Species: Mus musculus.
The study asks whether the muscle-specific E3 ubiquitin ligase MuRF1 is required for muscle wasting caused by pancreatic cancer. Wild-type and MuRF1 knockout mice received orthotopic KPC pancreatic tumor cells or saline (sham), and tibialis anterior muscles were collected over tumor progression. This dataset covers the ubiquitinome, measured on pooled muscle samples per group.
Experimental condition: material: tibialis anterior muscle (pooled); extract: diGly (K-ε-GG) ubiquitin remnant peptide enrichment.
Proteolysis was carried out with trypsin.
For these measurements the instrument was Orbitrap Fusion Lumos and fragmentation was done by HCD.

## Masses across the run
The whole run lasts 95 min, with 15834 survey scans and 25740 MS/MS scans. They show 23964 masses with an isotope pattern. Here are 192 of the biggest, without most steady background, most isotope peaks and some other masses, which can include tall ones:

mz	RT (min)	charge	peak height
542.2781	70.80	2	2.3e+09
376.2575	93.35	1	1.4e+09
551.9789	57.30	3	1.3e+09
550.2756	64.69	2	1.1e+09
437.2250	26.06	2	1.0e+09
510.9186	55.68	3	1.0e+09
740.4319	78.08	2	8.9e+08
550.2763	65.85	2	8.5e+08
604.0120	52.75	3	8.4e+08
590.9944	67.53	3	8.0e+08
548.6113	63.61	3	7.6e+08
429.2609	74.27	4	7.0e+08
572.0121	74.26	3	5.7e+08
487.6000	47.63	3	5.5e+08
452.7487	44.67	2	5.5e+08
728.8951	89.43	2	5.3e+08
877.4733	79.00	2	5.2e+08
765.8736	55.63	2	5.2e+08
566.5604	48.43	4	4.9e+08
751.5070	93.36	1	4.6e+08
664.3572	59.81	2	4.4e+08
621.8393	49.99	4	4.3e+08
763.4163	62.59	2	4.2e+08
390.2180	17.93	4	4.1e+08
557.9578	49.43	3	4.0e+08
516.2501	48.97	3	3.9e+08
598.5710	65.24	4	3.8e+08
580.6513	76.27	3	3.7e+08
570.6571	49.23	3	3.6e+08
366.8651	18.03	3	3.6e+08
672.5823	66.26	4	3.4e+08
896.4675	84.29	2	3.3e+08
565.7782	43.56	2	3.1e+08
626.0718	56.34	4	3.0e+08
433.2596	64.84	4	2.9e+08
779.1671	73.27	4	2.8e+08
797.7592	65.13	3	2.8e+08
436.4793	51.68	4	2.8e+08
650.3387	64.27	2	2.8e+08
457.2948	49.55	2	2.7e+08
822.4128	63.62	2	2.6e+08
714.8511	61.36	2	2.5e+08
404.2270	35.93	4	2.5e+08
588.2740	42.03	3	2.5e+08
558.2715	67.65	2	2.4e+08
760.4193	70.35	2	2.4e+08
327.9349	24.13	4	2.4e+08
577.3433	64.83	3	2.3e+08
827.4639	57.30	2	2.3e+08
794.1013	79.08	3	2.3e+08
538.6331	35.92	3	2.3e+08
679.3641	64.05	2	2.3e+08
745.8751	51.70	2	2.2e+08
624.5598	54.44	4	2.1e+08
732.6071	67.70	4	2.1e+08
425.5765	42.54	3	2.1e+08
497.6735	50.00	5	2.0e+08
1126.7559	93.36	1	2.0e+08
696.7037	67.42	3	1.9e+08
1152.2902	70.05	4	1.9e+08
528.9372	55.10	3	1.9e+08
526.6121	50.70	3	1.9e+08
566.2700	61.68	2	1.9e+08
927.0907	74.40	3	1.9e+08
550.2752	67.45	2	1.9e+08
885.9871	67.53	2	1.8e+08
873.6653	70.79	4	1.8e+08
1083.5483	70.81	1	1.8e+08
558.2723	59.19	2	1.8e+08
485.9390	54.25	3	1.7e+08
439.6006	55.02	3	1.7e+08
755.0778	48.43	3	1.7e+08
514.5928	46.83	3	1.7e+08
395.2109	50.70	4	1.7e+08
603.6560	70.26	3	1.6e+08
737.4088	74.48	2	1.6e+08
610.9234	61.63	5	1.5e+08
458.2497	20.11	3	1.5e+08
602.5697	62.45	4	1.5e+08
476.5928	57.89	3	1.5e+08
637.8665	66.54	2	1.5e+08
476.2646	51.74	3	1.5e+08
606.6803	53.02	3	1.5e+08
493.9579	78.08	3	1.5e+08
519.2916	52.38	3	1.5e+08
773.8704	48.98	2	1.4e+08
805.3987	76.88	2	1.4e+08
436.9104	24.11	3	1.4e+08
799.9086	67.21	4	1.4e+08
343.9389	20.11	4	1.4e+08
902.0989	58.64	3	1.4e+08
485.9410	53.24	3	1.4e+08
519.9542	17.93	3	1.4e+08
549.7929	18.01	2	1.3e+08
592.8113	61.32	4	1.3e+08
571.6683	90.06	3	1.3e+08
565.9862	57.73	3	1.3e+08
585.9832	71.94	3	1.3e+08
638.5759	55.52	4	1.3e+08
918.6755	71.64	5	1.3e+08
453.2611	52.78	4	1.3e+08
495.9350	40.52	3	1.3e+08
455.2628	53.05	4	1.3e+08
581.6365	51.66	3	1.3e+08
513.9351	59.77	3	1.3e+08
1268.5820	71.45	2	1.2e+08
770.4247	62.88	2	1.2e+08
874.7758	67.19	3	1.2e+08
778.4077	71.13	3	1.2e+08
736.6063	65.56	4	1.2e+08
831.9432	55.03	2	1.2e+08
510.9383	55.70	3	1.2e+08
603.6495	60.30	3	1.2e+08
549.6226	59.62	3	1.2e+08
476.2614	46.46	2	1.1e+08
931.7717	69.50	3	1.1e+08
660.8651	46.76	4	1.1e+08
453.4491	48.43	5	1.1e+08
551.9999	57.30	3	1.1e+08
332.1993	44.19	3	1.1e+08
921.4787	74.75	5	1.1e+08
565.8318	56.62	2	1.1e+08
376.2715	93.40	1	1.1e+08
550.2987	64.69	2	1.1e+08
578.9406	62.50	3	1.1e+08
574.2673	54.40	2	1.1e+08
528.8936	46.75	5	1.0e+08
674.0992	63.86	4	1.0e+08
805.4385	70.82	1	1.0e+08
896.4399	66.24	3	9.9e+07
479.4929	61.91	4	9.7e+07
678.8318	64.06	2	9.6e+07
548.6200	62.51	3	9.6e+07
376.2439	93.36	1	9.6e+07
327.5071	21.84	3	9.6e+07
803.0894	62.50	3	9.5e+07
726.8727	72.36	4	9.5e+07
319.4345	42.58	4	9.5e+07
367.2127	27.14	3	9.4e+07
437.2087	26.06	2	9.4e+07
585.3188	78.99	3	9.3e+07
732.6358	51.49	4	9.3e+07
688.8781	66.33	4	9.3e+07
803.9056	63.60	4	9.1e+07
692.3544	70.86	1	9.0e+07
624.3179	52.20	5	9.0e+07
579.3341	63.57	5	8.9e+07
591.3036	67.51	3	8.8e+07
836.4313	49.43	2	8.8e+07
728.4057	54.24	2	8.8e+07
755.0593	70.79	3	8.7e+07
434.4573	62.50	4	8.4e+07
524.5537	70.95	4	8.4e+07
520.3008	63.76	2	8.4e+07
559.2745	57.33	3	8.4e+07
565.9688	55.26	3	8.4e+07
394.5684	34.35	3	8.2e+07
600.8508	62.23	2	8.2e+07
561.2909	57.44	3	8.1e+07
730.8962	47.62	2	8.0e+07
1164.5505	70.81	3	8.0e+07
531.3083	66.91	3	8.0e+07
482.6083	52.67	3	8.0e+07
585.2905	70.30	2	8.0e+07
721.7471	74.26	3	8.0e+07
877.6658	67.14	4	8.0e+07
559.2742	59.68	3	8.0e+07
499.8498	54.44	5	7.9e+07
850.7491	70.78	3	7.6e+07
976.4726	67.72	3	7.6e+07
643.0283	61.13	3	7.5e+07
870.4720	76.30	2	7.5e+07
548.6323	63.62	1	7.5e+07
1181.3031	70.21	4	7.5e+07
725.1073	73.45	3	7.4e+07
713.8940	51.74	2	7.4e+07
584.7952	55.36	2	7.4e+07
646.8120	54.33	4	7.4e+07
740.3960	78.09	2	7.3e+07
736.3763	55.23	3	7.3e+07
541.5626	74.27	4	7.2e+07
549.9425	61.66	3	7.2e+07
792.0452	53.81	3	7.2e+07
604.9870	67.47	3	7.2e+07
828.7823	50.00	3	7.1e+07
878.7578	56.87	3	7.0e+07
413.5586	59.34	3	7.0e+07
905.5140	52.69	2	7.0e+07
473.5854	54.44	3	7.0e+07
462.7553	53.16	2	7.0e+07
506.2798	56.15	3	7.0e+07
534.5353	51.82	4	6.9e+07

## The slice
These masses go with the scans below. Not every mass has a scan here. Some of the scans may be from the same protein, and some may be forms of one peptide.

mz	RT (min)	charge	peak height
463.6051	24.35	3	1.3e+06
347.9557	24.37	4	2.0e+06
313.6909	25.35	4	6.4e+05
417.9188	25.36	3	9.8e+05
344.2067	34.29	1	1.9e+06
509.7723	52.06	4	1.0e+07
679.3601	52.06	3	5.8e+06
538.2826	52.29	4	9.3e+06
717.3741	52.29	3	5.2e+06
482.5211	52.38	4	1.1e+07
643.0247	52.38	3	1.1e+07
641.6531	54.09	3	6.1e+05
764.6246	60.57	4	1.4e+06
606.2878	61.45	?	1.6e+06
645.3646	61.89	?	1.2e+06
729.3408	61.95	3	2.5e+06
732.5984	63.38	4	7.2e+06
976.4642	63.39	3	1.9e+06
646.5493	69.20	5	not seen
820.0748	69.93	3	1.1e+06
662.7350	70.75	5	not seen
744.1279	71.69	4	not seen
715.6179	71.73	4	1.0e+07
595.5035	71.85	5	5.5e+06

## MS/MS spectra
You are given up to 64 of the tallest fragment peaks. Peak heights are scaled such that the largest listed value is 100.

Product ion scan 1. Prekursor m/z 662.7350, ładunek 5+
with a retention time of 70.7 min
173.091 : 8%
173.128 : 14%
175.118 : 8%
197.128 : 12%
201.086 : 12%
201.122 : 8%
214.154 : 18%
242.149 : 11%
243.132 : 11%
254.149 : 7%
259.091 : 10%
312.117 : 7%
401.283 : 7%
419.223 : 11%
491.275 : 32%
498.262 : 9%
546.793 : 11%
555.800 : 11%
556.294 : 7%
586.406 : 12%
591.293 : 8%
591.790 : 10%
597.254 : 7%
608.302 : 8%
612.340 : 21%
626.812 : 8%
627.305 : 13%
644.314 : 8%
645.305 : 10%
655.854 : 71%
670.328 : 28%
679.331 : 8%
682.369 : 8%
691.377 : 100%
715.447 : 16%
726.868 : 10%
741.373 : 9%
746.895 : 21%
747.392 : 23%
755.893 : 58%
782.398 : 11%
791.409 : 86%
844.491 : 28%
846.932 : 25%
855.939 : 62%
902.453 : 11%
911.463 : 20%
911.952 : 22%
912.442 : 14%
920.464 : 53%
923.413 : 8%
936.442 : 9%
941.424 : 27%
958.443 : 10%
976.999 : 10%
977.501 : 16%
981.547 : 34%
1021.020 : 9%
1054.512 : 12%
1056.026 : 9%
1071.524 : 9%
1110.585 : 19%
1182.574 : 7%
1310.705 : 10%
Proposed peptides: {"QIDQEKSELQASLEEAEASLEHEEGKILR": "secure, 99%"}
From: Myosin-4 (Myh4, Q5SX39)
Peak assignments: [(175.118, "y1"), (401.283, "y3"), (586.406, "y5"), (715.447, "y6"), (844.491, "y7"), (981.547, "y8"), (491.275, "y8 2+"), (1110.585, "y9"), (555.800, "y9 2+"), (612.340, "y10 2+"), (1310.705, "y11"), (655.854, "y11 2+"), (691.377, "y12 2+"), (755.893, "y13 2+"), (791.409, "y14 2+"), (855.939, "y15 2+"), (920.464, "y16 2+"), (976.999, "y17 2+"), (1056.026, "y19 2+"), (242.149, "b2"), (958.443, "b8"), (1071.524, "b9"), (679.331, "b12 2+"), (546.793, "y9-H2O 2+"), (682.369, "y12-H2O 2+"), (746.895, "y13-H2O 2+"), (747.392, "y13-NH3 2+"), (782.398, "y14-H2O 2+"), (846.932, "y15-H2O 2+"), (911.463, "y16-H2O 2+"), (911.952, "y16-NH3 2+"), (597.254, "b5-NH3"), (941.424, "b8-NH3"), (1054.512, "b9-NH3"), (1182.574, "b10-NH3"), (591.293, "b10-H2O 2+"), (591.790, "b10-NH3 2+"), (626.812, "b11-H2O 2+"), (627.305, "b11-NH3 2+"), (670.328, "b12-H2O 2+"), (726.868, "b13-H2O 2+"), (214.154, "a2"), (173.091, "internal EA-CO"), (173.128, "internal SL-CO"), (201.086, "internal EA"), (201.122, "internal SL"), (243.132, "internal EL"), (259.091, "internal EE"), (977.501, "y17 2+ 13C")]

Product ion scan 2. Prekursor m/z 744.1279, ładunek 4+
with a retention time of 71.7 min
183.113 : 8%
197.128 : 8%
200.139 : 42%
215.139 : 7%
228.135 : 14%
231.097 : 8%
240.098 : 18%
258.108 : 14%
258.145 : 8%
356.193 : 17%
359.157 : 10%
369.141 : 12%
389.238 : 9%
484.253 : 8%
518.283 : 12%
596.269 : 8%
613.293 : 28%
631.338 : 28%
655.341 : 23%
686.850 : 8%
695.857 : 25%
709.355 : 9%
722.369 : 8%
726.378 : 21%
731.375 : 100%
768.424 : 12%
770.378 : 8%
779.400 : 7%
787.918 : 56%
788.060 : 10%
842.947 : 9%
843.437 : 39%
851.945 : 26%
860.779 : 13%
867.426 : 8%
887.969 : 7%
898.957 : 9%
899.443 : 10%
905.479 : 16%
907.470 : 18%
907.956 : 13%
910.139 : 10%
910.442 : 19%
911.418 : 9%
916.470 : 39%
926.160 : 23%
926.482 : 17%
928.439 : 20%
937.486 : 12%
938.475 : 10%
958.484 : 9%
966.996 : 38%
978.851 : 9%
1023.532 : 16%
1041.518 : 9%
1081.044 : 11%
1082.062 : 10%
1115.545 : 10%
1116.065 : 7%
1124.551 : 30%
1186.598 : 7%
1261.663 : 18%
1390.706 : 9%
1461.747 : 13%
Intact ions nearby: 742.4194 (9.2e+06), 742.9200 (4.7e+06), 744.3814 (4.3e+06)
Proposed peptides: {"NLQQEISDLTEQIAEGGK(gg)HIHELEK": "secure, 99%"}
From: Myosin-4 (Myh4, Q5SX39) (or a close relative)
Peak assignments: [(389.238, "y3"), (518.283, "y4"), (655.341, "y5"), (768.424, "y6"), (905.479, "y7"), (1261.663, "y10"), (631.338, "y10 2+"), (1390.706, "y11"), (695.857, "y11 2+"), (1461.747, "y12"), (731.375, "y12 2+"), (787.918, "y13 2+"), (851.945, "y14 2+"), (916.470, "y15 2+"), (966.996, "y16 2+"), (1023.532, "y17 2+"), (1081.044, "y18 2+"), (1124.551, "y19 2+"), (228.135, "b2"), (356.193, "b3"), (484.253, "b4"), (613.293, "b5"), (726.378, "b6"), (928.439, "b8"), (1041.518, "b9"), (258.145, "y2-H2O"), (686.850, "y11-H2O 2+"), (722.369, "y12-H2O 2+"), (779.400, "y13-NH3 2+"), (842.947, "y14-H2O 2+"), (843.437, "y14-NH3 2+"), (907.470, "y15-H2O 2+"), (907.956, "y15-NH3 2+"), (958.484, "y16-NH3 2+"), (1115.545, "y19-H2O 2+"), (1116.065, "y19-NH3 2+"), (596.269, "b5-NH3"), (709.355, "b6-NH3"), (911.418, "b8-NH3"), (200.139, "a2"), (197.128, "internal LT-H2O"), (215.139, "internal LT"), (231.097, "internal TE"), (240.098, "internal QE-H2O"), (258.108, "internal QE"), (359.157, "internal TEQ")]

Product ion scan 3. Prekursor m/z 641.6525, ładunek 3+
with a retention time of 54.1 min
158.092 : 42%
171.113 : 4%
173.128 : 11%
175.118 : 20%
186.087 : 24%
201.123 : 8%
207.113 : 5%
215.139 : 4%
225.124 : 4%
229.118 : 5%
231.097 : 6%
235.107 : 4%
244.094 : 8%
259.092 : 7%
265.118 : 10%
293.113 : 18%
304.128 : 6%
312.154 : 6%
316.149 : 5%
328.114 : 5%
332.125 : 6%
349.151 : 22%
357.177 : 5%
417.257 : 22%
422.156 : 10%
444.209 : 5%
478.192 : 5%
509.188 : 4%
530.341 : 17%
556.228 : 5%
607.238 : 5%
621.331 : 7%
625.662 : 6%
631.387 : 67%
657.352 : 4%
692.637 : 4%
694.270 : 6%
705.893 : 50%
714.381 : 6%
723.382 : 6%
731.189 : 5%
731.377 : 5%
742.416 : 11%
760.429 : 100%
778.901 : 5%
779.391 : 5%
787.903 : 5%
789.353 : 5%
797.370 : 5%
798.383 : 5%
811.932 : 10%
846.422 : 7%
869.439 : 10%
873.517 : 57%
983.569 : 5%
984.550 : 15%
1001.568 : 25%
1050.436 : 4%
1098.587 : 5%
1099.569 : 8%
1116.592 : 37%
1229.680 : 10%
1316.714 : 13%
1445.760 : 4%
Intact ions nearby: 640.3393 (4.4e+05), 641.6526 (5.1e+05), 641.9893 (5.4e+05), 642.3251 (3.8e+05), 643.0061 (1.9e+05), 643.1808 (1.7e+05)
Proposed peptides: {"NAYEESLDQLETLK(gg)R": "secure, 99%"}
From: Myosin-4 (Myh4, Q5SX39) (or a close relative)
Peak assignments: [(175.118, "y1"), (417.257, "y2"), (530.341, "y3"), (631.387, "y4"), (760.429, "y5"), (873.517, "y6"), (1001.568, "y7"), (1116.592, "y8"), (1229.680, "y9"), (1316.714, "y10"), (1445.760, "y11"), (723.382, "y11 2+"), (787.903, "y12 2+"), (869.439, "y13 2+"), (186.087, "b2"), (349.151, "b3"), (478.192, "b4"), (607.238, "b5"), (694.270, "b6"), (1050.436, "b9"), (742.416, "y5-H2O"), (983.569, "y7-H2O"), (984.550, "y7-NH3"), (1098.587, "y8-H2O"), (1099.569, "y8-NH3"), (714.381, "y11-H2O 2+"), (778.901, "y12-H2O 2+"), (779.391, "y12-NH3 2+"), (332.125, "b3-NH3"), (158.092, "a2"), (173.128, "internal SL-CO"), (201.123, "internal SL"), (207.113, "internal AY-CO"), (215.139, "internal TL"), (229.118, "internal LD"), (231.097, "internal ET"), (235.107, "internal AY"), (244.094, "internal DQ"), (259.092, "internal EE"), (265.118, "internal YE-CO"), (293.113, "internal YE"), (316.149, "internal SLD"), (357.177, "internal LDQ"), (422.156, "internal YEE"), (444.209, "internal SLDQ"), (509.188, "internal YEES")]

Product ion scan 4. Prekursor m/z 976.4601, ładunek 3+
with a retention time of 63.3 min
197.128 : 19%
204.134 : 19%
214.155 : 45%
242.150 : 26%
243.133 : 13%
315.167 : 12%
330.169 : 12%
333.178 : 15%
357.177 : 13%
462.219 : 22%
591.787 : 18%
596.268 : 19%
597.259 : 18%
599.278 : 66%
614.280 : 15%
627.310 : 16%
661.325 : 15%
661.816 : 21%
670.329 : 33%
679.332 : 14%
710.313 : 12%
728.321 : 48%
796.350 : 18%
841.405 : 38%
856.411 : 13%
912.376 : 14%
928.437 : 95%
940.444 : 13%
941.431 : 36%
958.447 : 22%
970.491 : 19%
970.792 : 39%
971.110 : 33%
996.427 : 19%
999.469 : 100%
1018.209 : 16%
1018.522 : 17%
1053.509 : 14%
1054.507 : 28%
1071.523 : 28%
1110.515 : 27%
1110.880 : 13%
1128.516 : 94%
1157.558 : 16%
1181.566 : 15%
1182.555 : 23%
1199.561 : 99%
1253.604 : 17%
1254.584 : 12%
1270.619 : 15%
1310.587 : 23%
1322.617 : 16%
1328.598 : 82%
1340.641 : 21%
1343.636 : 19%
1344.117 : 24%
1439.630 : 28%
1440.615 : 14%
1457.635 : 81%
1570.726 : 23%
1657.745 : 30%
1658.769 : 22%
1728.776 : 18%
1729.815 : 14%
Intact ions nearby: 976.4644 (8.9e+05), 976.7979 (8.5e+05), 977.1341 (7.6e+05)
Compared with scan 1, the neutral mass is about 382.28 Da lighter. The peaks in common include that scan's b2, b8, b9 and b12 2+. Shifted by that mass: that scan's y7 to 462.219 (y4 here), y8 to 599.278 (y5 here), y9 to 728.321 (y6 here), y11 to 928.437 (y8 here).
Proposed peptides: {"QIDQEKSELQASLEEAEASLEHEEGK": "secure, 99%"}
From: Myosin-4 (Myh4, Q5SX39)
Peak assignments: [(204.134, "y2"), (333.178, "y3"), (462.219, "y4"), (599.278, "y5"), (728.321, "y6"), (841.405, "y7"), (928.437, "y8"), (999.469, "y9"), (1128.516, "y10"), (1199.561, "y11"), (1328.598, "y12"), (1457.635, "y13"), (1570.726, "y14"), (1657.745, "y15"), (1728.776, "y16"), (1157.558, "y21 2+"), (1343.636, "y24 2+"), (242.150, "b2"), (357.177, "b3"), (614.280, "b5"), (958.447, "b8"), (1071.523, "b9"), (1270.619, "b11"), (679.332, "b12 2+"), (315.167, "y3-H2O"), (710.313, "y6-H2O"), (1110.515, "y10-H2O"), (1310.587, "y12-H2O"), (1439.630, "y13-H2O"), (1440.615, "y13-NH3"), (596.268, "b5-H2O"), (597.259, "b5-NH3"), (940.444, "b8-H2O"), (941.431, "b8-NH3"), (1053.509, "b9-H2O"), (1054.507, "b9-NH3"), (1181.566, "b10-H2O"), (1182.555, "b10-NH3"), (591.787, "b10-NH3 2+"), (1253.604, "b11-NH3"), (627.310, "b11-NH3 2+"), (1340.641, "b12-NH3"), (670.329, "b12-H2O 2+"), (856.411, "b15-NH3 2+"), (214.155, "a2"), (970.792, "p-NH3 3+"), (243.133, "internal EL")]

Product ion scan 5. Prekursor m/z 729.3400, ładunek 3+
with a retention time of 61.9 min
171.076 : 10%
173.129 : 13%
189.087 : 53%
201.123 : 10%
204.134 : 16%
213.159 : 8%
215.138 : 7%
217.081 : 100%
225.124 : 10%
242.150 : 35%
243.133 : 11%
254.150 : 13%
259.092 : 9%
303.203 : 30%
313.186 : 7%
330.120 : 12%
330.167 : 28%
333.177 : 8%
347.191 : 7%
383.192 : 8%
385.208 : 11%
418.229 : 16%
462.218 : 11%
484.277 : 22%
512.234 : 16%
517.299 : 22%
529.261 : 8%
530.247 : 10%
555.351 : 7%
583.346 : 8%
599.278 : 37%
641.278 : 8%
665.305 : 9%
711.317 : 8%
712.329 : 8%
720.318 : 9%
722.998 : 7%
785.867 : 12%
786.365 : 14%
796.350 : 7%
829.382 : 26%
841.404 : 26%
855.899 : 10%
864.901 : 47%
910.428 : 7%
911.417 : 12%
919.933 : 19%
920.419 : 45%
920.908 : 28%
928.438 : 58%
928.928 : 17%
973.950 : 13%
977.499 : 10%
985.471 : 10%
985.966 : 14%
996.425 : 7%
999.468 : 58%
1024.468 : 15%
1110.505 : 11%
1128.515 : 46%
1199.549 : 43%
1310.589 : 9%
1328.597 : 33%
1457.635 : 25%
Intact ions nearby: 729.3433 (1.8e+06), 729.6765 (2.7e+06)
Compared with scan 4, this peptide measures about 741.36 Da lighter. Recurring here: scan 4's y5, y7, y8, y9, y10, y11, y12 and y13. Shifted by that mass: that scan's b8 to 217.081 (b2 here), b9 to 330.167 (b3 here), b11 to 529.261 (b5 here).
Proposed peptides: {"SELQASLEEAEASLEHEEGK": "secure, 99%"}
From: Myosin-4 (Myh4, Q5SX39)
Peak assignments: [(204.134, "y2"), (333.177, "y3"), (462.218, "y4"), (599.278, "y5"), (841.404, "y7"), (928.438, "y8"), (999.468, "y9"), (1128.515, "y10"), (1199.549, "y11"), (1328.597, "y12"), (1457.635, "y13"), (785.867, "y14 2+"), (829.382, "y15 2+"), (864.901, "y16 2+"), (928.928, "y17 2+"), (985.471, "y18 2+"), (217.081, "b2"), (330.167, "b3"), (529.261, "b5"), (910.428, "y8-H2O"), (911.417, "y8-NH3"), (1110.505, "y10-H2O"), (1310.589, "y12-H2O"), (720.318, "y13-H2O 2+"), (855.899, "y16-H2O 2+"), (919.933, "y17-H2O 2+"), (920.419, "y17-NH3 2+"), (512.234, "b5-NH3"), (189.087, "a2"), (173.129, "internal SL-CO"), (201.123, "internal SL"), (215.138, "internal EL-CO"), (225.124, "internal EL-H2O"), (242.150, "internal LQ"), (243.133, "internal EL"), (259.092, "internal EE"), (313.186, "internal LQA"), (786.365, "y14 2+ 13C"), (985.966, "y18 2+ 13C")]

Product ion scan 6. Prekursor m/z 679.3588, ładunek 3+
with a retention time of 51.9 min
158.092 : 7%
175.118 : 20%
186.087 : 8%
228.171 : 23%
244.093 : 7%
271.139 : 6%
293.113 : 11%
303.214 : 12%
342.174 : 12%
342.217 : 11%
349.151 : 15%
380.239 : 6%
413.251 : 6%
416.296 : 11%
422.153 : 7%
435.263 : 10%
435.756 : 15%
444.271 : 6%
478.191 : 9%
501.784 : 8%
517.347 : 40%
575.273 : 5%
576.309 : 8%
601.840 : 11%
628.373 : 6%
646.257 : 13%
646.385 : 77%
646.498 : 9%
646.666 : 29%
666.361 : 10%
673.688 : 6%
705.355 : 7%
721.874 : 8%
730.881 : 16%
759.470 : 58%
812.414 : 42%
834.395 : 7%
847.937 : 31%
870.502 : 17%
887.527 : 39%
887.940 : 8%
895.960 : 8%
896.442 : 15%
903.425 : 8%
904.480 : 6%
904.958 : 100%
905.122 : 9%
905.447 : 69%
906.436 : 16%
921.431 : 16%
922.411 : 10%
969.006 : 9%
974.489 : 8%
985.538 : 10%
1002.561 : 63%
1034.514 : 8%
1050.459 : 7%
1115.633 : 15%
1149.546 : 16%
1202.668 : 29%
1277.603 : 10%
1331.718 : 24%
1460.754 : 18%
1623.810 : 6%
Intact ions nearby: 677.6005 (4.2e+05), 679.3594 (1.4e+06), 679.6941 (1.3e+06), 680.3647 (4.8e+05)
Proposed peptides: {"VKNAYEESLDQLETLKR": "secure, 99%"}
From: Myosin-4 (Myh4, Q5SX39)
Peak assignments: [(175.118, "y1"), (303.214, "y2"), (416.296, "y3"), (517.347, "y4"), (646.385, "y5"), (759.470, "y6"), (380.239, "y6 2+"), (887.527, "y7"), (444.271, "y7 2+"), (1002.561, "y8"), (501.784, "y8 2+"), (1115.633, "y9"), (1202.668, "y10"), (601.840, "y10 2+"), (1331.718, "y11"), (666.361, "y11 2+"), (1460.754, "y12"), (730.881, "y12 2+"), (1623.810, "y13"), (812.414, "y13 2+"), (847.937, "y14 2+"), (904.958, "y15 2+"), (969.006, "y16 2+"), (228.171, "b2"), (342.217, "b3"), (413.251, "b4"), (576.309, "b5"), (705.355, "b6"), (834.395, "b7"), (921.431, "b8"), (1034.514, "b9"), (1149.546, "b10"), (575.273, "b10 2+"), (1277.603, "b11"), (158.092, "y1-NH3"), (628.373, "y5-H2O"), (870.502, "y7-NH3"), (435.263, "y7-H2O 2+"), (435.756, "y7-NH3 2+"), (985.538, "y8-NH3"), (721.874, "y12-H2O 2+"), (895.960, "y15-H2O 2+"), (896.442, "y15-NH3 2+"), (903.425, "b8-H2O"), (673.688, "p-NH3 3+"), (186.087, "internal NA"), (244.093, "internal DQ"), (293.113, "internal YE"), (349.151, "internal NAY"), (422.153, "internal YEE"), (478.191, "internal NAYE")]

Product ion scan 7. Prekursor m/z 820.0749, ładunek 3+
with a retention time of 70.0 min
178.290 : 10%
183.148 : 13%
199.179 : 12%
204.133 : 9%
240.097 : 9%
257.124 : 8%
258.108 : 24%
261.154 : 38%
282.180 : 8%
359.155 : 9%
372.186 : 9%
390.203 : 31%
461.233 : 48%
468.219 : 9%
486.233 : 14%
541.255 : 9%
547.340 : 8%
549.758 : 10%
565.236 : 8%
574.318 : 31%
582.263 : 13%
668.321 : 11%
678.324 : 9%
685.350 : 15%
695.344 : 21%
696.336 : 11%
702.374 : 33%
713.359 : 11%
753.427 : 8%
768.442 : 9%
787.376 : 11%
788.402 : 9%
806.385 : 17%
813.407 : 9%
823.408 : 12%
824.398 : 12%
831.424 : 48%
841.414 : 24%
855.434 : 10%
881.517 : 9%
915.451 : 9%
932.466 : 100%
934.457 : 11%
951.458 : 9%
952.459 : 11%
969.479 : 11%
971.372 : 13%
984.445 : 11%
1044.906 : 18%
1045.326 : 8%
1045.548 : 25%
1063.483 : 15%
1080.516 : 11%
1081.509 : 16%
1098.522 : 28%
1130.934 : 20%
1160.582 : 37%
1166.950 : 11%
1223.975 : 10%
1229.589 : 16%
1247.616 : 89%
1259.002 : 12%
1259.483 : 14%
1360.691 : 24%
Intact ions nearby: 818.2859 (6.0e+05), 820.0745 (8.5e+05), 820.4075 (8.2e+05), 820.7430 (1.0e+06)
Proposed peptides: {"ENK(gg)NLQQEISDLTEQIAEGGK": "secure, 99%"}
From: Myosin-4 (Myh4, Q5SX39) (or a close relative)
Peak assignments: [(204.133, "y2"), (261.154, "y3"), (390.203, "y4"), (461.233, "y5"), (574.318, "y6"), (702.374, "y7"), (831.424, "y8"), (932.466, "y9"), (1045.548, "y10"), (1160.582, "y11"), (1247.616, "y12"), (1360.691, "y13"), (486.233, "b3"), (713.359, "b5"), (841.414, "b6"), (969.479, "b7"), (1098.522, "b8"), (549.758, "b8 2+"), (372.186, "y4-H2O"), (685.350, "y7-NH3"), (813.407, "y8-H2O"), (915.451, "y9-NH3"), (1229.589, "y12-H2O"), (468.219, "b3-H2O"), (582.263, "b4-H2O"), (695.344, "b5-H2O"), (696.336, "b5-NH3"), (823.408, "b6-H2O"), (824.398, "b6-NH3"), (951.458, "b7-H2O"), (952.459, "b7-NH3"), (1080.516, "b8-H2O"), (1081.509, "b8-NH3"), (541.255, "b8-NH3 2+"), (240.097, "internal QE-H2O"), (257.124, "internal QQ"), (258.108, "internal QE"), (359.155, "internal TEQ")]

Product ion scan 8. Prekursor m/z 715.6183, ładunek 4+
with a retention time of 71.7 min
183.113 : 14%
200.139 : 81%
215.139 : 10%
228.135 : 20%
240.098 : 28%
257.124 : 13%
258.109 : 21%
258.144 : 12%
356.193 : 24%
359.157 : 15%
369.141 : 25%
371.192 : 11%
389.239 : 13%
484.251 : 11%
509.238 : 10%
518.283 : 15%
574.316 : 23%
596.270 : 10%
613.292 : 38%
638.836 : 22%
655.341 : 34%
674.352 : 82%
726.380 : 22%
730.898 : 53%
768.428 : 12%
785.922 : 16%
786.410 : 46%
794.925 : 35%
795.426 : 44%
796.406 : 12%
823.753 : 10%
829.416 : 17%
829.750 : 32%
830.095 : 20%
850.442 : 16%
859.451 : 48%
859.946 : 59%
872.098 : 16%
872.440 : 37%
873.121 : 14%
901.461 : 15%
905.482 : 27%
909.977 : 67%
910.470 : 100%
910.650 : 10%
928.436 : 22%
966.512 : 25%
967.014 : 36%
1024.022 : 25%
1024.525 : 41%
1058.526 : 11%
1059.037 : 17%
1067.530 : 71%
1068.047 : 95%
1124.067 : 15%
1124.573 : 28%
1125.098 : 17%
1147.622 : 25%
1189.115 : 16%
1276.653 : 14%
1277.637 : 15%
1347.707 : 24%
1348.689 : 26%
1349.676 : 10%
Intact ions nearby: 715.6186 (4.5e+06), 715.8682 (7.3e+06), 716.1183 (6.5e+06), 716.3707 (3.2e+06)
Relative to scan 2, this peptide measures about 114.04 Da lighter. The peaks in common include that scan's b5, b6, b8, y3, y4, y5, y6 and y7. Moved by the same mass, divided by the ion's charge: scan 2's y10 to 1147.622, y10 2+ to 574.316, y11 to 1276.653, y11 2+ to 638.836, y12 to 1347.707.
Proposed peptides: {"NLQQEISDLTEQIAEGGKHIHELEK": "secure, 99%"}
From: Myosin-4 (Myh4, Q5SX39) (or a close relative)
Peak assignments: [(389.239, "y3"), (518.283, "y4"), (655.341, "y5"), (768.428, "y6"), (905.482, "y7"), (1147.622, "y10"), (574.316, "y10 2+"), (1276.653, "y11"), (638.836, "y11 2+"), (1347.707, "y12"), (674.352, "y12 2+"), (730.898, "y13 2+"), (794.925, "y14 2+"), (859.451, "y15 2+"), (909.977, "y16 2+"), (966.512, "y17 2+"), (1024.022, "y18 2+"), (1067.530, "y19 2+"), (1124.067, "y20 2+"), (228.135, "b2"), (356.193, "b3"), (484.251, "b4"), (613.292, "b5"), (726.380, "b6"), (928.436, "b8"), (258.144, "y2-H2O"), (785.922, "y14-H2O 2+"), (786.410, "y14-NH3 2+"), (850.442, "y15-H2O 2+"), (901.461, "y16-NH3 2+"), (1058.526, "y19-H2O 2+"), (1059.037, "y19-NH3 2+"), (596.270, "b5-NH3"), (1124.573, "b10-H2O"), (200.139, "a2"), (215.139, "internal LT"), (240.098, "internal QE-H2O"), (257.124, "internal QQ"), (258.109, "internal QE"), (359.157, "internal TEQ"), (371.192, "internal QEI"), (509.238, "internal HELE"), (795.426, "y14 2+ 13C"), (859.946, "y15 2+ 13C"), (967.014, "y17 2+ 13C"), (1024.525, "y18 2+ 13C")]

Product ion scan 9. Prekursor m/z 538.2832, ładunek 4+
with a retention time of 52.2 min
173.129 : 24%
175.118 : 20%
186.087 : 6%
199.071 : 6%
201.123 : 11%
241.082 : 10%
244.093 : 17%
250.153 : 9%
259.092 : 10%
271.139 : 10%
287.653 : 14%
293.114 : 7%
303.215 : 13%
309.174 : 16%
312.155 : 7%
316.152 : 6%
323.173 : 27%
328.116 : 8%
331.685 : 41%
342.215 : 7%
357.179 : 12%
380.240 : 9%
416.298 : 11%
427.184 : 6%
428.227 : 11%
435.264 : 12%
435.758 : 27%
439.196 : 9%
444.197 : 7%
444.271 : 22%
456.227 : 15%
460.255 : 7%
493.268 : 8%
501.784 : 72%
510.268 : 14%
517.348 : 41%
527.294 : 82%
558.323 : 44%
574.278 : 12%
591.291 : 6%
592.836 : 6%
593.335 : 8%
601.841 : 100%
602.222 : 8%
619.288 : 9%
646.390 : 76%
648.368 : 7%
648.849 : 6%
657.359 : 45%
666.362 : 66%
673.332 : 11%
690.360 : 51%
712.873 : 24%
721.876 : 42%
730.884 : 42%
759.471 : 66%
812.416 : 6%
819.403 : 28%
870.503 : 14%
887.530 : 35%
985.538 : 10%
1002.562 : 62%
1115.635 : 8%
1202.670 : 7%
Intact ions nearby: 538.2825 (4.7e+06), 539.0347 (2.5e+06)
Compared with scan 6, this peptide measures about 114.05 Da heavier. Recurring here: scan 6's y8, y8 2+, y9, y10, y10 2+, y11 2+, y12 2+ and y13 2+. Moved by the same mass: scan 6's b2 to 342.215, b4 to 527.294, b5 to 690.360, b6 to 819.403.
Proposed peptides: {"VK(gg)NAYEESLDQLETLKR": "secure, 99%"}
From: Myosin-4 (Myh4, Q5SX39)
Peak assignments: [(175.118, "y1"), (303.215, "y2"), (416.298, "y3"), (517.348, "y4"), (646.390, "y5"), (759.471, "y6"), (380.240, "y6 2+"), (887.530, "y7"), (444.271, "y7 2+"), (1002.562, "y8"), (501.784, "y8 2+"), (1115.635, "y9"), (558.323, "y9 2+"), (1202.670, "y10"), (601.841, "y10 2+"), (666.362, "y11 2+"), (730.884, "y12 2+"), (812.416, "y13 2+"), (342.215, "b2"), (527.294, "b4"), (690.360, "b5"), (819.403, "b6"), (870.503, "y7-NH3"), (435.264, "y7-H2O 2+"), (435.758, "y7-NH3 2+"), (985.538, "y8-NH3"), (493.268, "y8-NH3 2+"), (592.836, "y10-H2O 2+"), (593.335, "y10-NH3 2+"), (657.359, "y11-H2O 2+"), (721.876, "y12-H2O 2+"), (510.268, "b4-NH3"), (673.332, "b5-NH3"), (173.129, "internal SL-CO"), (186.087, "internal NA"), (201.123, "internal SL"), (241.082, "internal EE-H2O"), (244.093, "internal DQ"), (259.092, "internal EE"), (293.114, "internal YE"), (316.152, "internal SLD"), (357.179, "internal LDQ"), (428.227, "internal K(gg)NA"), (591.291, "internal K(gg)NAY")]

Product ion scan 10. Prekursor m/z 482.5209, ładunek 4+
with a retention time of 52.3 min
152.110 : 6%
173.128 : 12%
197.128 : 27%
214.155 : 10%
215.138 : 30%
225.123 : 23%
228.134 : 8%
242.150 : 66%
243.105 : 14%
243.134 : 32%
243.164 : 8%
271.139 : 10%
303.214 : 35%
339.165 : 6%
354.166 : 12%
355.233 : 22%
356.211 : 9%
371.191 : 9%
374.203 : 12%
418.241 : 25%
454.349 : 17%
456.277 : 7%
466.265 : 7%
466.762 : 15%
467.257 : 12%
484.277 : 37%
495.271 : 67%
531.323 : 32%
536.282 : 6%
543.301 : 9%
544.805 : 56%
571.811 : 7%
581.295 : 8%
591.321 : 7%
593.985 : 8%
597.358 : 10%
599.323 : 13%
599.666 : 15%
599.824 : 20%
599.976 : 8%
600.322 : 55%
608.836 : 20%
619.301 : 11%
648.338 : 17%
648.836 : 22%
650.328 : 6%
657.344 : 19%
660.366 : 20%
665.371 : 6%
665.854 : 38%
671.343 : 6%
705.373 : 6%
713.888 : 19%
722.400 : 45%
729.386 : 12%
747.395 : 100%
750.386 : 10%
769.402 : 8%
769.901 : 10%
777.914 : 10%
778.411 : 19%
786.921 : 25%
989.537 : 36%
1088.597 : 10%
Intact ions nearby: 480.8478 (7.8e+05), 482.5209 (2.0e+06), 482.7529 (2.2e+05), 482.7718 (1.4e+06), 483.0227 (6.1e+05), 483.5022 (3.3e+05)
Proposed peptides: {"IQLELNQVK(gg)SEIDRK": "secure, 99%"}
From: Myosin-4 (Myh4, Q5SX39) (or a close relative)
Peak assignments: [(303.214, "y2"), (152.110, "y2 2+"), (418.241, "y3"), (531.323, "y4"), (660.366, "y5"), (747.395, "y6"), (374.203, "y6 2+"), (989.537, "y7"), (495.271, "y7 2+"), (1088.597, "y8"), (544.805, "y8 2+"), (608.836, "y9 2+"), (665.854, "y10 2+"), (722.400, "y11 2+"), (786.921, "y12 2+"), (242.150, "b2"), (355.233, "b3"), (484.277, "b4"), (597.358, "b5"), (729.386, "y6-H2O"), (599.824, "y9-H2O 2+"), (600.322, "y9-NH3 2+"), (657.344, "y10-NH3 2+"), (713.888, "y11-NH3 2+"), (777.914, "y12-H2O 2+"), (778.411, "y12-NH3 2+"), (225.123, "b2-NH3"), (466.265, "b4-H2O"), (467.257, "b4-NH3"), (214.155, "a2"), (456.277, "a4"), (215.138, "internal LE-CO"), (228.134, "internal LN"), (243.134, "internal LE"), (371.191, "internal QLE")]

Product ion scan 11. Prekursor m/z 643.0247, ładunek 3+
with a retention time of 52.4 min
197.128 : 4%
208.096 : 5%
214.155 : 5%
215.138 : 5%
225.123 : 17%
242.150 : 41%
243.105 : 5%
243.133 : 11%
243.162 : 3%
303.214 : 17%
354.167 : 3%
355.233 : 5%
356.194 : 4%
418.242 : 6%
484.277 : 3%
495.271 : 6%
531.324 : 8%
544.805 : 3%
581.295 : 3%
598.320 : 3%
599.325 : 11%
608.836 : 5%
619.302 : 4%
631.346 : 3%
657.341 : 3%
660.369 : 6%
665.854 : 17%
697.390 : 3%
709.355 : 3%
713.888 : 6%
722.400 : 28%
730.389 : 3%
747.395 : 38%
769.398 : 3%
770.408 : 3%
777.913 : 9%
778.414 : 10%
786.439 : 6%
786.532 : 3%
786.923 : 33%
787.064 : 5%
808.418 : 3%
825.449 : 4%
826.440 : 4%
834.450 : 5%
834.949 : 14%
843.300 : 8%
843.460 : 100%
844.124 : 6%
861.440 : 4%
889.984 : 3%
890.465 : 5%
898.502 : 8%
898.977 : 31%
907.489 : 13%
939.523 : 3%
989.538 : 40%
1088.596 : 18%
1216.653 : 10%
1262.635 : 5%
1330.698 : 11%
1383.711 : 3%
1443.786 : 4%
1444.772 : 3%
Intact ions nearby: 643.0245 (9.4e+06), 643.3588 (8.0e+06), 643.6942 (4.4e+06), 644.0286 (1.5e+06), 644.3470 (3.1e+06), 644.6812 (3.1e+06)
The same neutral mass as scan 10, in a different charge state and at about the same time. Shared peaks include that scan's y7, y7 2+, y8, y8 2+, y9 2+, y10 2+, y11 2+ and y12 2+.
Proposed peptides: {"IQLELNQVK(gg)SEIDRK": "secure, 99%"}
From: Myosin-4 (Myh4, Q5SX39) (or a close relative)
Peak assignments: [(303.214, "y2"), (418.242, "y3"), (531.324, "y4"), (660.369, "y5"), (747.395, "y6"), (989.538, "y7"), (495.271, "y7 2+"), (1088.596, "y8"), (544.805, "y8 2+"), (1216.653, "y9"), (608.836, "y9 2+"), (1330.698, "y10"), (665.854, "y10 2+"), (1443.786, "y11"), (722.400, "y11 2+"), (786.923, "y12 2+"), (843.460, "y13 2+"), (907.489, "y14 2+"), (242.150, "b2"), (355.233, "b3"), (484.277, "b4"), (657.341, "y10-NH3 2+"), (713.888, "y11-NH3 2+"), (777.913, "y12-H2O 2+"), (778.414, "y12-NH3 2+"), (834.450, "y13-H2O 2+"), (834.949, "y13-NH3 2+"), (898.502, "y14-H2O 2+"), (898.977, "y14-NH3 2+"), (225.123, "b2-NH3"), (214.155, "a2"), (215.138, "internal LE-CO"), (243.133, "internal LE"), (356.194, "internal LNQ")]

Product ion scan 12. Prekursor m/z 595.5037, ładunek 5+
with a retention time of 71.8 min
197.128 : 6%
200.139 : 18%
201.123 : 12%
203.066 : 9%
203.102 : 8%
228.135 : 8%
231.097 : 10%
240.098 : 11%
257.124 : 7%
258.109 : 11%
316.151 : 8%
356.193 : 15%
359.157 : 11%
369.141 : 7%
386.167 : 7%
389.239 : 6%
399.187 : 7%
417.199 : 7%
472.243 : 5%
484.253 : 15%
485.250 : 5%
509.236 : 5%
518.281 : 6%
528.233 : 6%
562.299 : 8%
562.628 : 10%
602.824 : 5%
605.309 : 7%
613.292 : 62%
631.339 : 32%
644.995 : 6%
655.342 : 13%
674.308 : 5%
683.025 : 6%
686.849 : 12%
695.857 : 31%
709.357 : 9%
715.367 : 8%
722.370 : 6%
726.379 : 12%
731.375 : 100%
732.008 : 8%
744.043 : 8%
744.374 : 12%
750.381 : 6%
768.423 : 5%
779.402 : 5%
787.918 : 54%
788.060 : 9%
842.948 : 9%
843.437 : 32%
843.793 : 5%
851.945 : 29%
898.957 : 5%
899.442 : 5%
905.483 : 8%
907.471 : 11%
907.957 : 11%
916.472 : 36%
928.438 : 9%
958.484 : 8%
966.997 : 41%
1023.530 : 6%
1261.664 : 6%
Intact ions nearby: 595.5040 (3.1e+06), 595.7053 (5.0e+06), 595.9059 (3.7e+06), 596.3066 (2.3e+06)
The same neutral mass as scan 2, in a different charge state and at about the same time. Shared peaks include that scan's y10 2+, y11 2+, y12 2+, y13 2+, y14 2+, y15 2+, y16 2+ and y17 2+.
Proposed peptides: {"NLQQEISDLTEQIAEGGK(gg)HIHELEK": "secure, 99%"}
From: Myosin-4 (Myh4, Q5SX39) (or a close relative)
Peak assignments: [(389.239, "y3"), (518.281, "y4"), (655.342, "y5"), (768.423, "y6"), (905.483, "y7"), (602.824, "y9 2+"), (1261.664, "y10"), (631.339, "y10 2+"), (695.857, "y11 2+"), (731.375, "y12 2+"), (787.918, "y13 2+"), (851.945, "y14 2+"), (916.472, "y15 2+"), (966.997, "y16 2+"), (644.995, "y16 3+"), (1023.530, "y17 2+"), (228.135, "b2"), (356.193, "b3"), (484.253, "b4"), (613.292, "b5"), (726.379, "b6"), (928.438, "b8"), (686.849, "y11-H2O 2+"), (722.370, "y12-H2O 2+"), (779.402, "y13-NH3 2+"), (842.948, "y14-H2O 2+"), (843.437, "y14-NH3 2+"), (907.471, "y15-H2O 2+"), (907.957, "y15-NH3 2+"), (958.484, "y16-NH3 2+"), (709.357, "b6-NH3"), (200.139, "a2"), (201.123, "internal IS"), (203.066, "internal SD"), (203.102, "internal TE-CO"), (231.097, "internal TE"), (240.098, "internal QE-H2O"), (257.124, "internal QQ"), (258.109, "internal QE"), (316.151, "internal ISD"), (359.157, "internal TEQ"), (386.167, "internal QQE"), (417.199, "internal SDLT"), (472.243, "internal LTEQ"), (509.236, "internal HELE")]

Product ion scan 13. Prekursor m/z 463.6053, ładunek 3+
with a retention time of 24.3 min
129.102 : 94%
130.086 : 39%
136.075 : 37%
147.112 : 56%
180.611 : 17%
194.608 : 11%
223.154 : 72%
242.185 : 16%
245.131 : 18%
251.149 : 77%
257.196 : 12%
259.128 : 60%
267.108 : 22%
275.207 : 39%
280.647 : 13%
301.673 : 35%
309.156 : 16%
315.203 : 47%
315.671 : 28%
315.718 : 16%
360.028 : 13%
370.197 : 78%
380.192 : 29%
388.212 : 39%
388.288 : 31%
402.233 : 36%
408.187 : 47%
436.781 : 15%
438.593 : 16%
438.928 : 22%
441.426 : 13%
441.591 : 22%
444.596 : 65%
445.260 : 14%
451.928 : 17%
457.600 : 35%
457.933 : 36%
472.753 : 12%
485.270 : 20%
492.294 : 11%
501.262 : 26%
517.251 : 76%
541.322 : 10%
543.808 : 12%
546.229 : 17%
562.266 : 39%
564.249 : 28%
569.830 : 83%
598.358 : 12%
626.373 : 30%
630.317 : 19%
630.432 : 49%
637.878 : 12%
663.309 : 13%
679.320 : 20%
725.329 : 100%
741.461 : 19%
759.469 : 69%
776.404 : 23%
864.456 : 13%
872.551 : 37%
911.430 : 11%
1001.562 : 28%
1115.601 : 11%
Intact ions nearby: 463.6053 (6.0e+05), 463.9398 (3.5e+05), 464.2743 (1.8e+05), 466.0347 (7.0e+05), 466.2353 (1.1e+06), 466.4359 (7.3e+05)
Proposed peptides: {"HIHELEK(gg)IKK": "secure, 99%"}
From: Myosin-4 (Myh4, Q5SX39) (or a close relative)
Peak assignments: [(147.112, "y1"), (275.207, "y2"), (388.288, "y3"), (630.432, "y4"), (315.718, "y4 2+"), (759.469, "y5"), (872.551, "y6"), (436.781, "y6 2+"), (569.830, "y8 2+"), (626.373, "y9 2+"), (251.149, "b2"), (388.212, "b3"), (194.608, "b3 2+"), (517.251, "b4"), (259.128, "b4 2+"), (315.671, "b5 2+"), (380.192, "b6 2+"), (501.262, "b7 2+"), (129.102, "y1-H2O"), (130.086, "y1-NH3"), (257.196, "y2-H2O"), (741.461, "y5-H2O"), (492.294, "y7-H2O 2+"), (370.197, "b3-H2O"), (223.154, "a2"), (457.600, "p-H2O 3+"), (457.933, "p-NH3 3+"), (242.185, "internal IK"), (267.108, "internal HE"), (485.270, "internal LEK(gg)"), (598.358, "internal LEK(gg)I")]

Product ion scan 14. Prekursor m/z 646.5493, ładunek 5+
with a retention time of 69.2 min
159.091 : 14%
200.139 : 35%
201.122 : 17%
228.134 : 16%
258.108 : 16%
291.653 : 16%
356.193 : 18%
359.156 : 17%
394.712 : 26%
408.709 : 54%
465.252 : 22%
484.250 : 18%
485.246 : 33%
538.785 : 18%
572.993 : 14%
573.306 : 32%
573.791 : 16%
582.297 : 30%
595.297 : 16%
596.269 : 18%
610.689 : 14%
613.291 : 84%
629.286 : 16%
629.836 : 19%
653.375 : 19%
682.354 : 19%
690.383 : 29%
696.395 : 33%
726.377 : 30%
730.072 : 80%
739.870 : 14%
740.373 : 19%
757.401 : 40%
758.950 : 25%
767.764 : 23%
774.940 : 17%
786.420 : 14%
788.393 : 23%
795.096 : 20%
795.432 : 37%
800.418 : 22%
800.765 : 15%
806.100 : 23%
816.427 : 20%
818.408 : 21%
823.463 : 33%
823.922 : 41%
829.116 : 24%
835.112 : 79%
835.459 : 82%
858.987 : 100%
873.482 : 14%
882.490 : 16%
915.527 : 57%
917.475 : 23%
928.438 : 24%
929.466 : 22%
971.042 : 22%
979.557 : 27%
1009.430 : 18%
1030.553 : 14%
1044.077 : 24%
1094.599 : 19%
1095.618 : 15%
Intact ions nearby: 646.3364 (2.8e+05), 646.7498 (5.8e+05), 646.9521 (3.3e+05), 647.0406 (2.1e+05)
Compared with scan 8, this peptide measures about 369.27 Da heavier. Shared peaks include that scan's b2, b3, b4, b5, b6 and b8. Moved by the same mass, divided by the ion's charge: scan 8's y10 2+ to 758.950 (y13 2+ here), y11 2+ to 823.463 (y14 2+ here), y12 2+ to 858.987 (y15 2+ here), y13 2+ to 915.527 (y16 2+ here), y14 2+ to 979.557 (y17 2+ here).
Proposed peptides: {"NLQQEISDLTEQIAEGGKHIHELEKIKK": "secure, 99%"}
From: Myosin-4 (Myh4, Q5SX39) (or a close relative)
Peak assignments: [(758.950, "y13 2+"), (823.463, "y14 2+"), (858.987, "y15 2+"), (572.993, "y15 3+"), (915.527, "y16 2+"), (610.689, "y16 3+"), (979.557, "y17 2+"), (653.375, "y17 3+"), (1044.077, "y18 2+"), (696.395, "y18 3+"), (1094.599, "y19 2+"), (730.072, "y19 3+"), (767.764, "y20 3+"), (806.100, "y21 3+"), (835.112, "y22 3+"), (228.134, "b2"), (356.193, "b3"), (484.250, "b4"), (613.291, "b5"), (726.377, "b6"), (928.438, "b8"), (971.042, "y17-NH3 2+"), (596.269, "b5-NH3"), (200.139, "a2"), (201.122, "internal IS"), (258.108, "internal QE"), (359.156, "internal TEQ")]

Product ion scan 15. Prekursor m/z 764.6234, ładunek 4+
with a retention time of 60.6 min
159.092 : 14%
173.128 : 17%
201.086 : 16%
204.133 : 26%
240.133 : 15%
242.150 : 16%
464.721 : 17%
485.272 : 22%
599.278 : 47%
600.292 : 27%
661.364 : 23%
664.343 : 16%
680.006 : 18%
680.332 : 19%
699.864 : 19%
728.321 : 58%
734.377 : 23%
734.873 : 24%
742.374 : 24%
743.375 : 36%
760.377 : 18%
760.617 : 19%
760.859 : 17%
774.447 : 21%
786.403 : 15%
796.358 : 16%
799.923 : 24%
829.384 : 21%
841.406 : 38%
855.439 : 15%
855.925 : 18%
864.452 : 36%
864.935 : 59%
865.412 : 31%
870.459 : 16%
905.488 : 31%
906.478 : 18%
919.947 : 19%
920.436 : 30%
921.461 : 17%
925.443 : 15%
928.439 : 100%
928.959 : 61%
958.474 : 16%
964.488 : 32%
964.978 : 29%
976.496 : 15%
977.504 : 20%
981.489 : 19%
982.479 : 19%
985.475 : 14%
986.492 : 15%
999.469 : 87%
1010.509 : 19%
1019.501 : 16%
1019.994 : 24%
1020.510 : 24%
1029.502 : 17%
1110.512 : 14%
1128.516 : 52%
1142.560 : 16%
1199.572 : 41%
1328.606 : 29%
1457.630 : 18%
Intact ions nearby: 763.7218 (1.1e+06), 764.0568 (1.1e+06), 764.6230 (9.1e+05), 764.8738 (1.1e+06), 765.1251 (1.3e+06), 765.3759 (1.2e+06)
Against scan 4, this peptide measures about 128.11 Da heavier. Shared peaks include that scan's y6, y7, y8, y9, y10, y11, y12 and y13. Shifted by that mass, divided by the ion's charge: scan 4's b3 to 485.272 (b4 here), b5 to 742.374 (b6 here), b12 2+ to 743.375 (b13 2+ here).
Proposed peptides: {"KQIDQEKSELQASLEEAEASLEHEEGK": "secure, 99%"}
From: Myosin-4 (Myh4, Q5SX39)
Peak assignments: [(204.133, "y2"), (599.278, "y5"), (728.321, "y6"), (841.406, "y7"), (928.439, "y8"), (464.721, "y8 2+"), (999.469, "y9"), (1128.516, "y10"), (1199.572, "y11"), (600.292, "y11 2+"), (1328.606, "y12"), (1457.630, "y13"), (829.384, "y15 2+"), (985.475, "y18 2+"), (485.272, "b4"), (742.374, "b6"), (870.459, "b7"), (664.343, "b11 2+"), (699.864, "b12 2+"), (743.375, "b13 2+"), (799.923, "b14 2+"), (864.452, "b15 2+"), (928.959, "b16 2+"), (964.488, "b17 2+"), (865.412, "b23 3+"), (1110.512, "y10-H2O"), (240.133, "b2-NH3"), (734.377, "b13-H2O 2+"), (734.873, "b13-NH3 2+"), (855.439, "b15-H2O 2+"), (855.925, "b15-NH3 2+"), (919.947, "b16-H2O 2+"), (920.436, "b16-NH3 2+"), (1019.994, "b18-H2O 2+"), (1020.510, "b18-NH3 2+"), (760.377, "p-NH3 4+"), (201.086, "internal EA"), (242.150, "internal QI")]

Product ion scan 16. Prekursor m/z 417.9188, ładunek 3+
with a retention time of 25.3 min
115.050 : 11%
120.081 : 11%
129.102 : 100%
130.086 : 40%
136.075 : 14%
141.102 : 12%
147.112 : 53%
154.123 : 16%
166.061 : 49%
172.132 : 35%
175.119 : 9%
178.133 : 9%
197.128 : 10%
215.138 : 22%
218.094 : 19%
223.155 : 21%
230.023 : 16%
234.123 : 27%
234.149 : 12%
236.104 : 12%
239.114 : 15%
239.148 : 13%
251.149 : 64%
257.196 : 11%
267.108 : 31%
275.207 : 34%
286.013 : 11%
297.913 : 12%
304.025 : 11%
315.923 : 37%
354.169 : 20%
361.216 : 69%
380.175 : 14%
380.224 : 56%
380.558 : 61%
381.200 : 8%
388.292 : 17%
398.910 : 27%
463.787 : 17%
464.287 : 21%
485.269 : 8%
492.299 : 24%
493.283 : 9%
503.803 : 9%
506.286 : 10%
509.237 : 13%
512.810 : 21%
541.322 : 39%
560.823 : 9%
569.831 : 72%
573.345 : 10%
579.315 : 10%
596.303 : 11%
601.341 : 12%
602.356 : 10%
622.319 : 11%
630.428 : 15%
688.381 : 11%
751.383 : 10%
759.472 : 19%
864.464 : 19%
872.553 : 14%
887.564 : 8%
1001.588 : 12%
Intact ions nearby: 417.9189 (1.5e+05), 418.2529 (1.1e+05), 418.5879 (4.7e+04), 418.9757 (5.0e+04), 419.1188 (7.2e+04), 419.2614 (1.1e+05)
Relative to scan 13, the neutral mass is about 137.06 Da lighter. Recurring here: that scan's y1, y2, y3, y4, y5, y6 and y8 2+. Shifted by that mass: scan 13's b3 to 251.149 (b2 here).
Proposed peptides: {"IHELEK(gg)IKK": "secure, 99%"}
From: Myosin-4 (Myh4, Q5SX39) (or a close relative)
Peak assignments: [(147.112, "y1"), (275.207, "y2"), (388.292, "y3"), (630.428, "y4"), (759.472, "y5"), (872.553, "y6"), (1001.588, "y7"), (569.831, "y8 2+"), (380.224, "y8 3+"), (251.149, "b2"), (493.283, "b4"), (622.319, "b5"), (864.464, "b6"), (129.102, "y1-H2O"), (130.086, "y1-NH3"), (257.196, "y2-H2O"), (492.299, "y7-H2O 2+"), (560.823, "y8-H2O 2+"), (223.155, "a2"), (485.269, "internal LEK(gg)"), (509.237, "internal HELE"), (380.558, "y8 3+ 13C")]

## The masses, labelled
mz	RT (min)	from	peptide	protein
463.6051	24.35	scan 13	HIHELEK(gg)IKK	Myh4 (or a close relative)
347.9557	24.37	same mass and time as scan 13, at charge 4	HIHELEK(gg)IKK	Myh4 (or a close relative)
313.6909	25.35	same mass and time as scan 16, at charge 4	IHELEK(gg)IKK	Myh4 (or a close relative)
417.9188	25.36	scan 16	IHELEK(gg)IKK	Myh4 (or a close relative)
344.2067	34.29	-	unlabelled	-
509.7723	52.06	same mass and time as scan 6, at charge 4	VKNAYEESLDQLETLKR	Myh4
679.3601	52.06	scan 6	VKNAYEESLDQLETLKR	Myh4
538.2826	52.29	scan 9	VK(gg)NAYEESLDQLETLKR	Myh4
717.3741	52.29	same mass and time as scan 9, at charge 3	VK(gg)NAYEESLDQLETLKR	Myh4
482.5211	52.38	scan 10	IQLELNQVK(gg)SEIDRK	Myh4 (or a close relative)
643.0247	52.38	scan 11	IQLELNQVK(gg)SEIDRK	Myh4 (or a close relative)
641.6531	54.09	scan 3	NAYEESLDQLETLK(gg)R	Myh4 (or a close relative)
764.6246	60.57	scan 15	KQIDQEKSELQASLEEAEASLEHEEGK	Myh4
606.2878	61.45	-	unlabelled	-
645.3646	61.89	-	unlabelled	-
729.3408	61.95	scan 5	SELQASLEEAEASLEHEEGK	Myh4
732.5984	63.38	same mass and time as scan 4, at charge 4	QIDQEKSELQASLEEAEASLEHEEGK	Myh4
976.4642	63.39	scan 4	QIDQEKSELQASLEEAEASLEHEEGK	Myh4
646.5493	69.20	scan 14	NLQQEISDLTEQIAEGGKHIHELEKIKK	Myh4 (or a close relative)
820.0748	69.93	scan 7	ENK(gg)NLQQEISDLTEQIAEGGK	Myh4 (or a close relative)
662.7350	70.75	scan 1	QIDQEKSELQASLEEAEASLEHEEGKILR	Myh4
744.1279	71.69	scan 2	NLQQEISDLTEQIAEGGK(gg)HIHELEK	Myh4 (or a close relative)
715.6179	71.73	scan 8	NLQQEISDLTEQIAEGGKHIHELEK	Myh4 (or a close relative)
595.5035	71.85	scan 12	NLQQEISDLTEQIAEGGK(gg)HIHELEK	Myh4 (or a close relative)

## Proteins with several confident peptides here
- Scans 1, 2, 3, 4, 5, 6, 7, 8, 9, 10, 11, 12, 13, 14, 15 and 16: 12 peptides of Myosin-4 (Myh4, Q5SX39). These scans cover residues 1488-1579 of its 1939 residues. 7 of the peptides could also come from a close relative.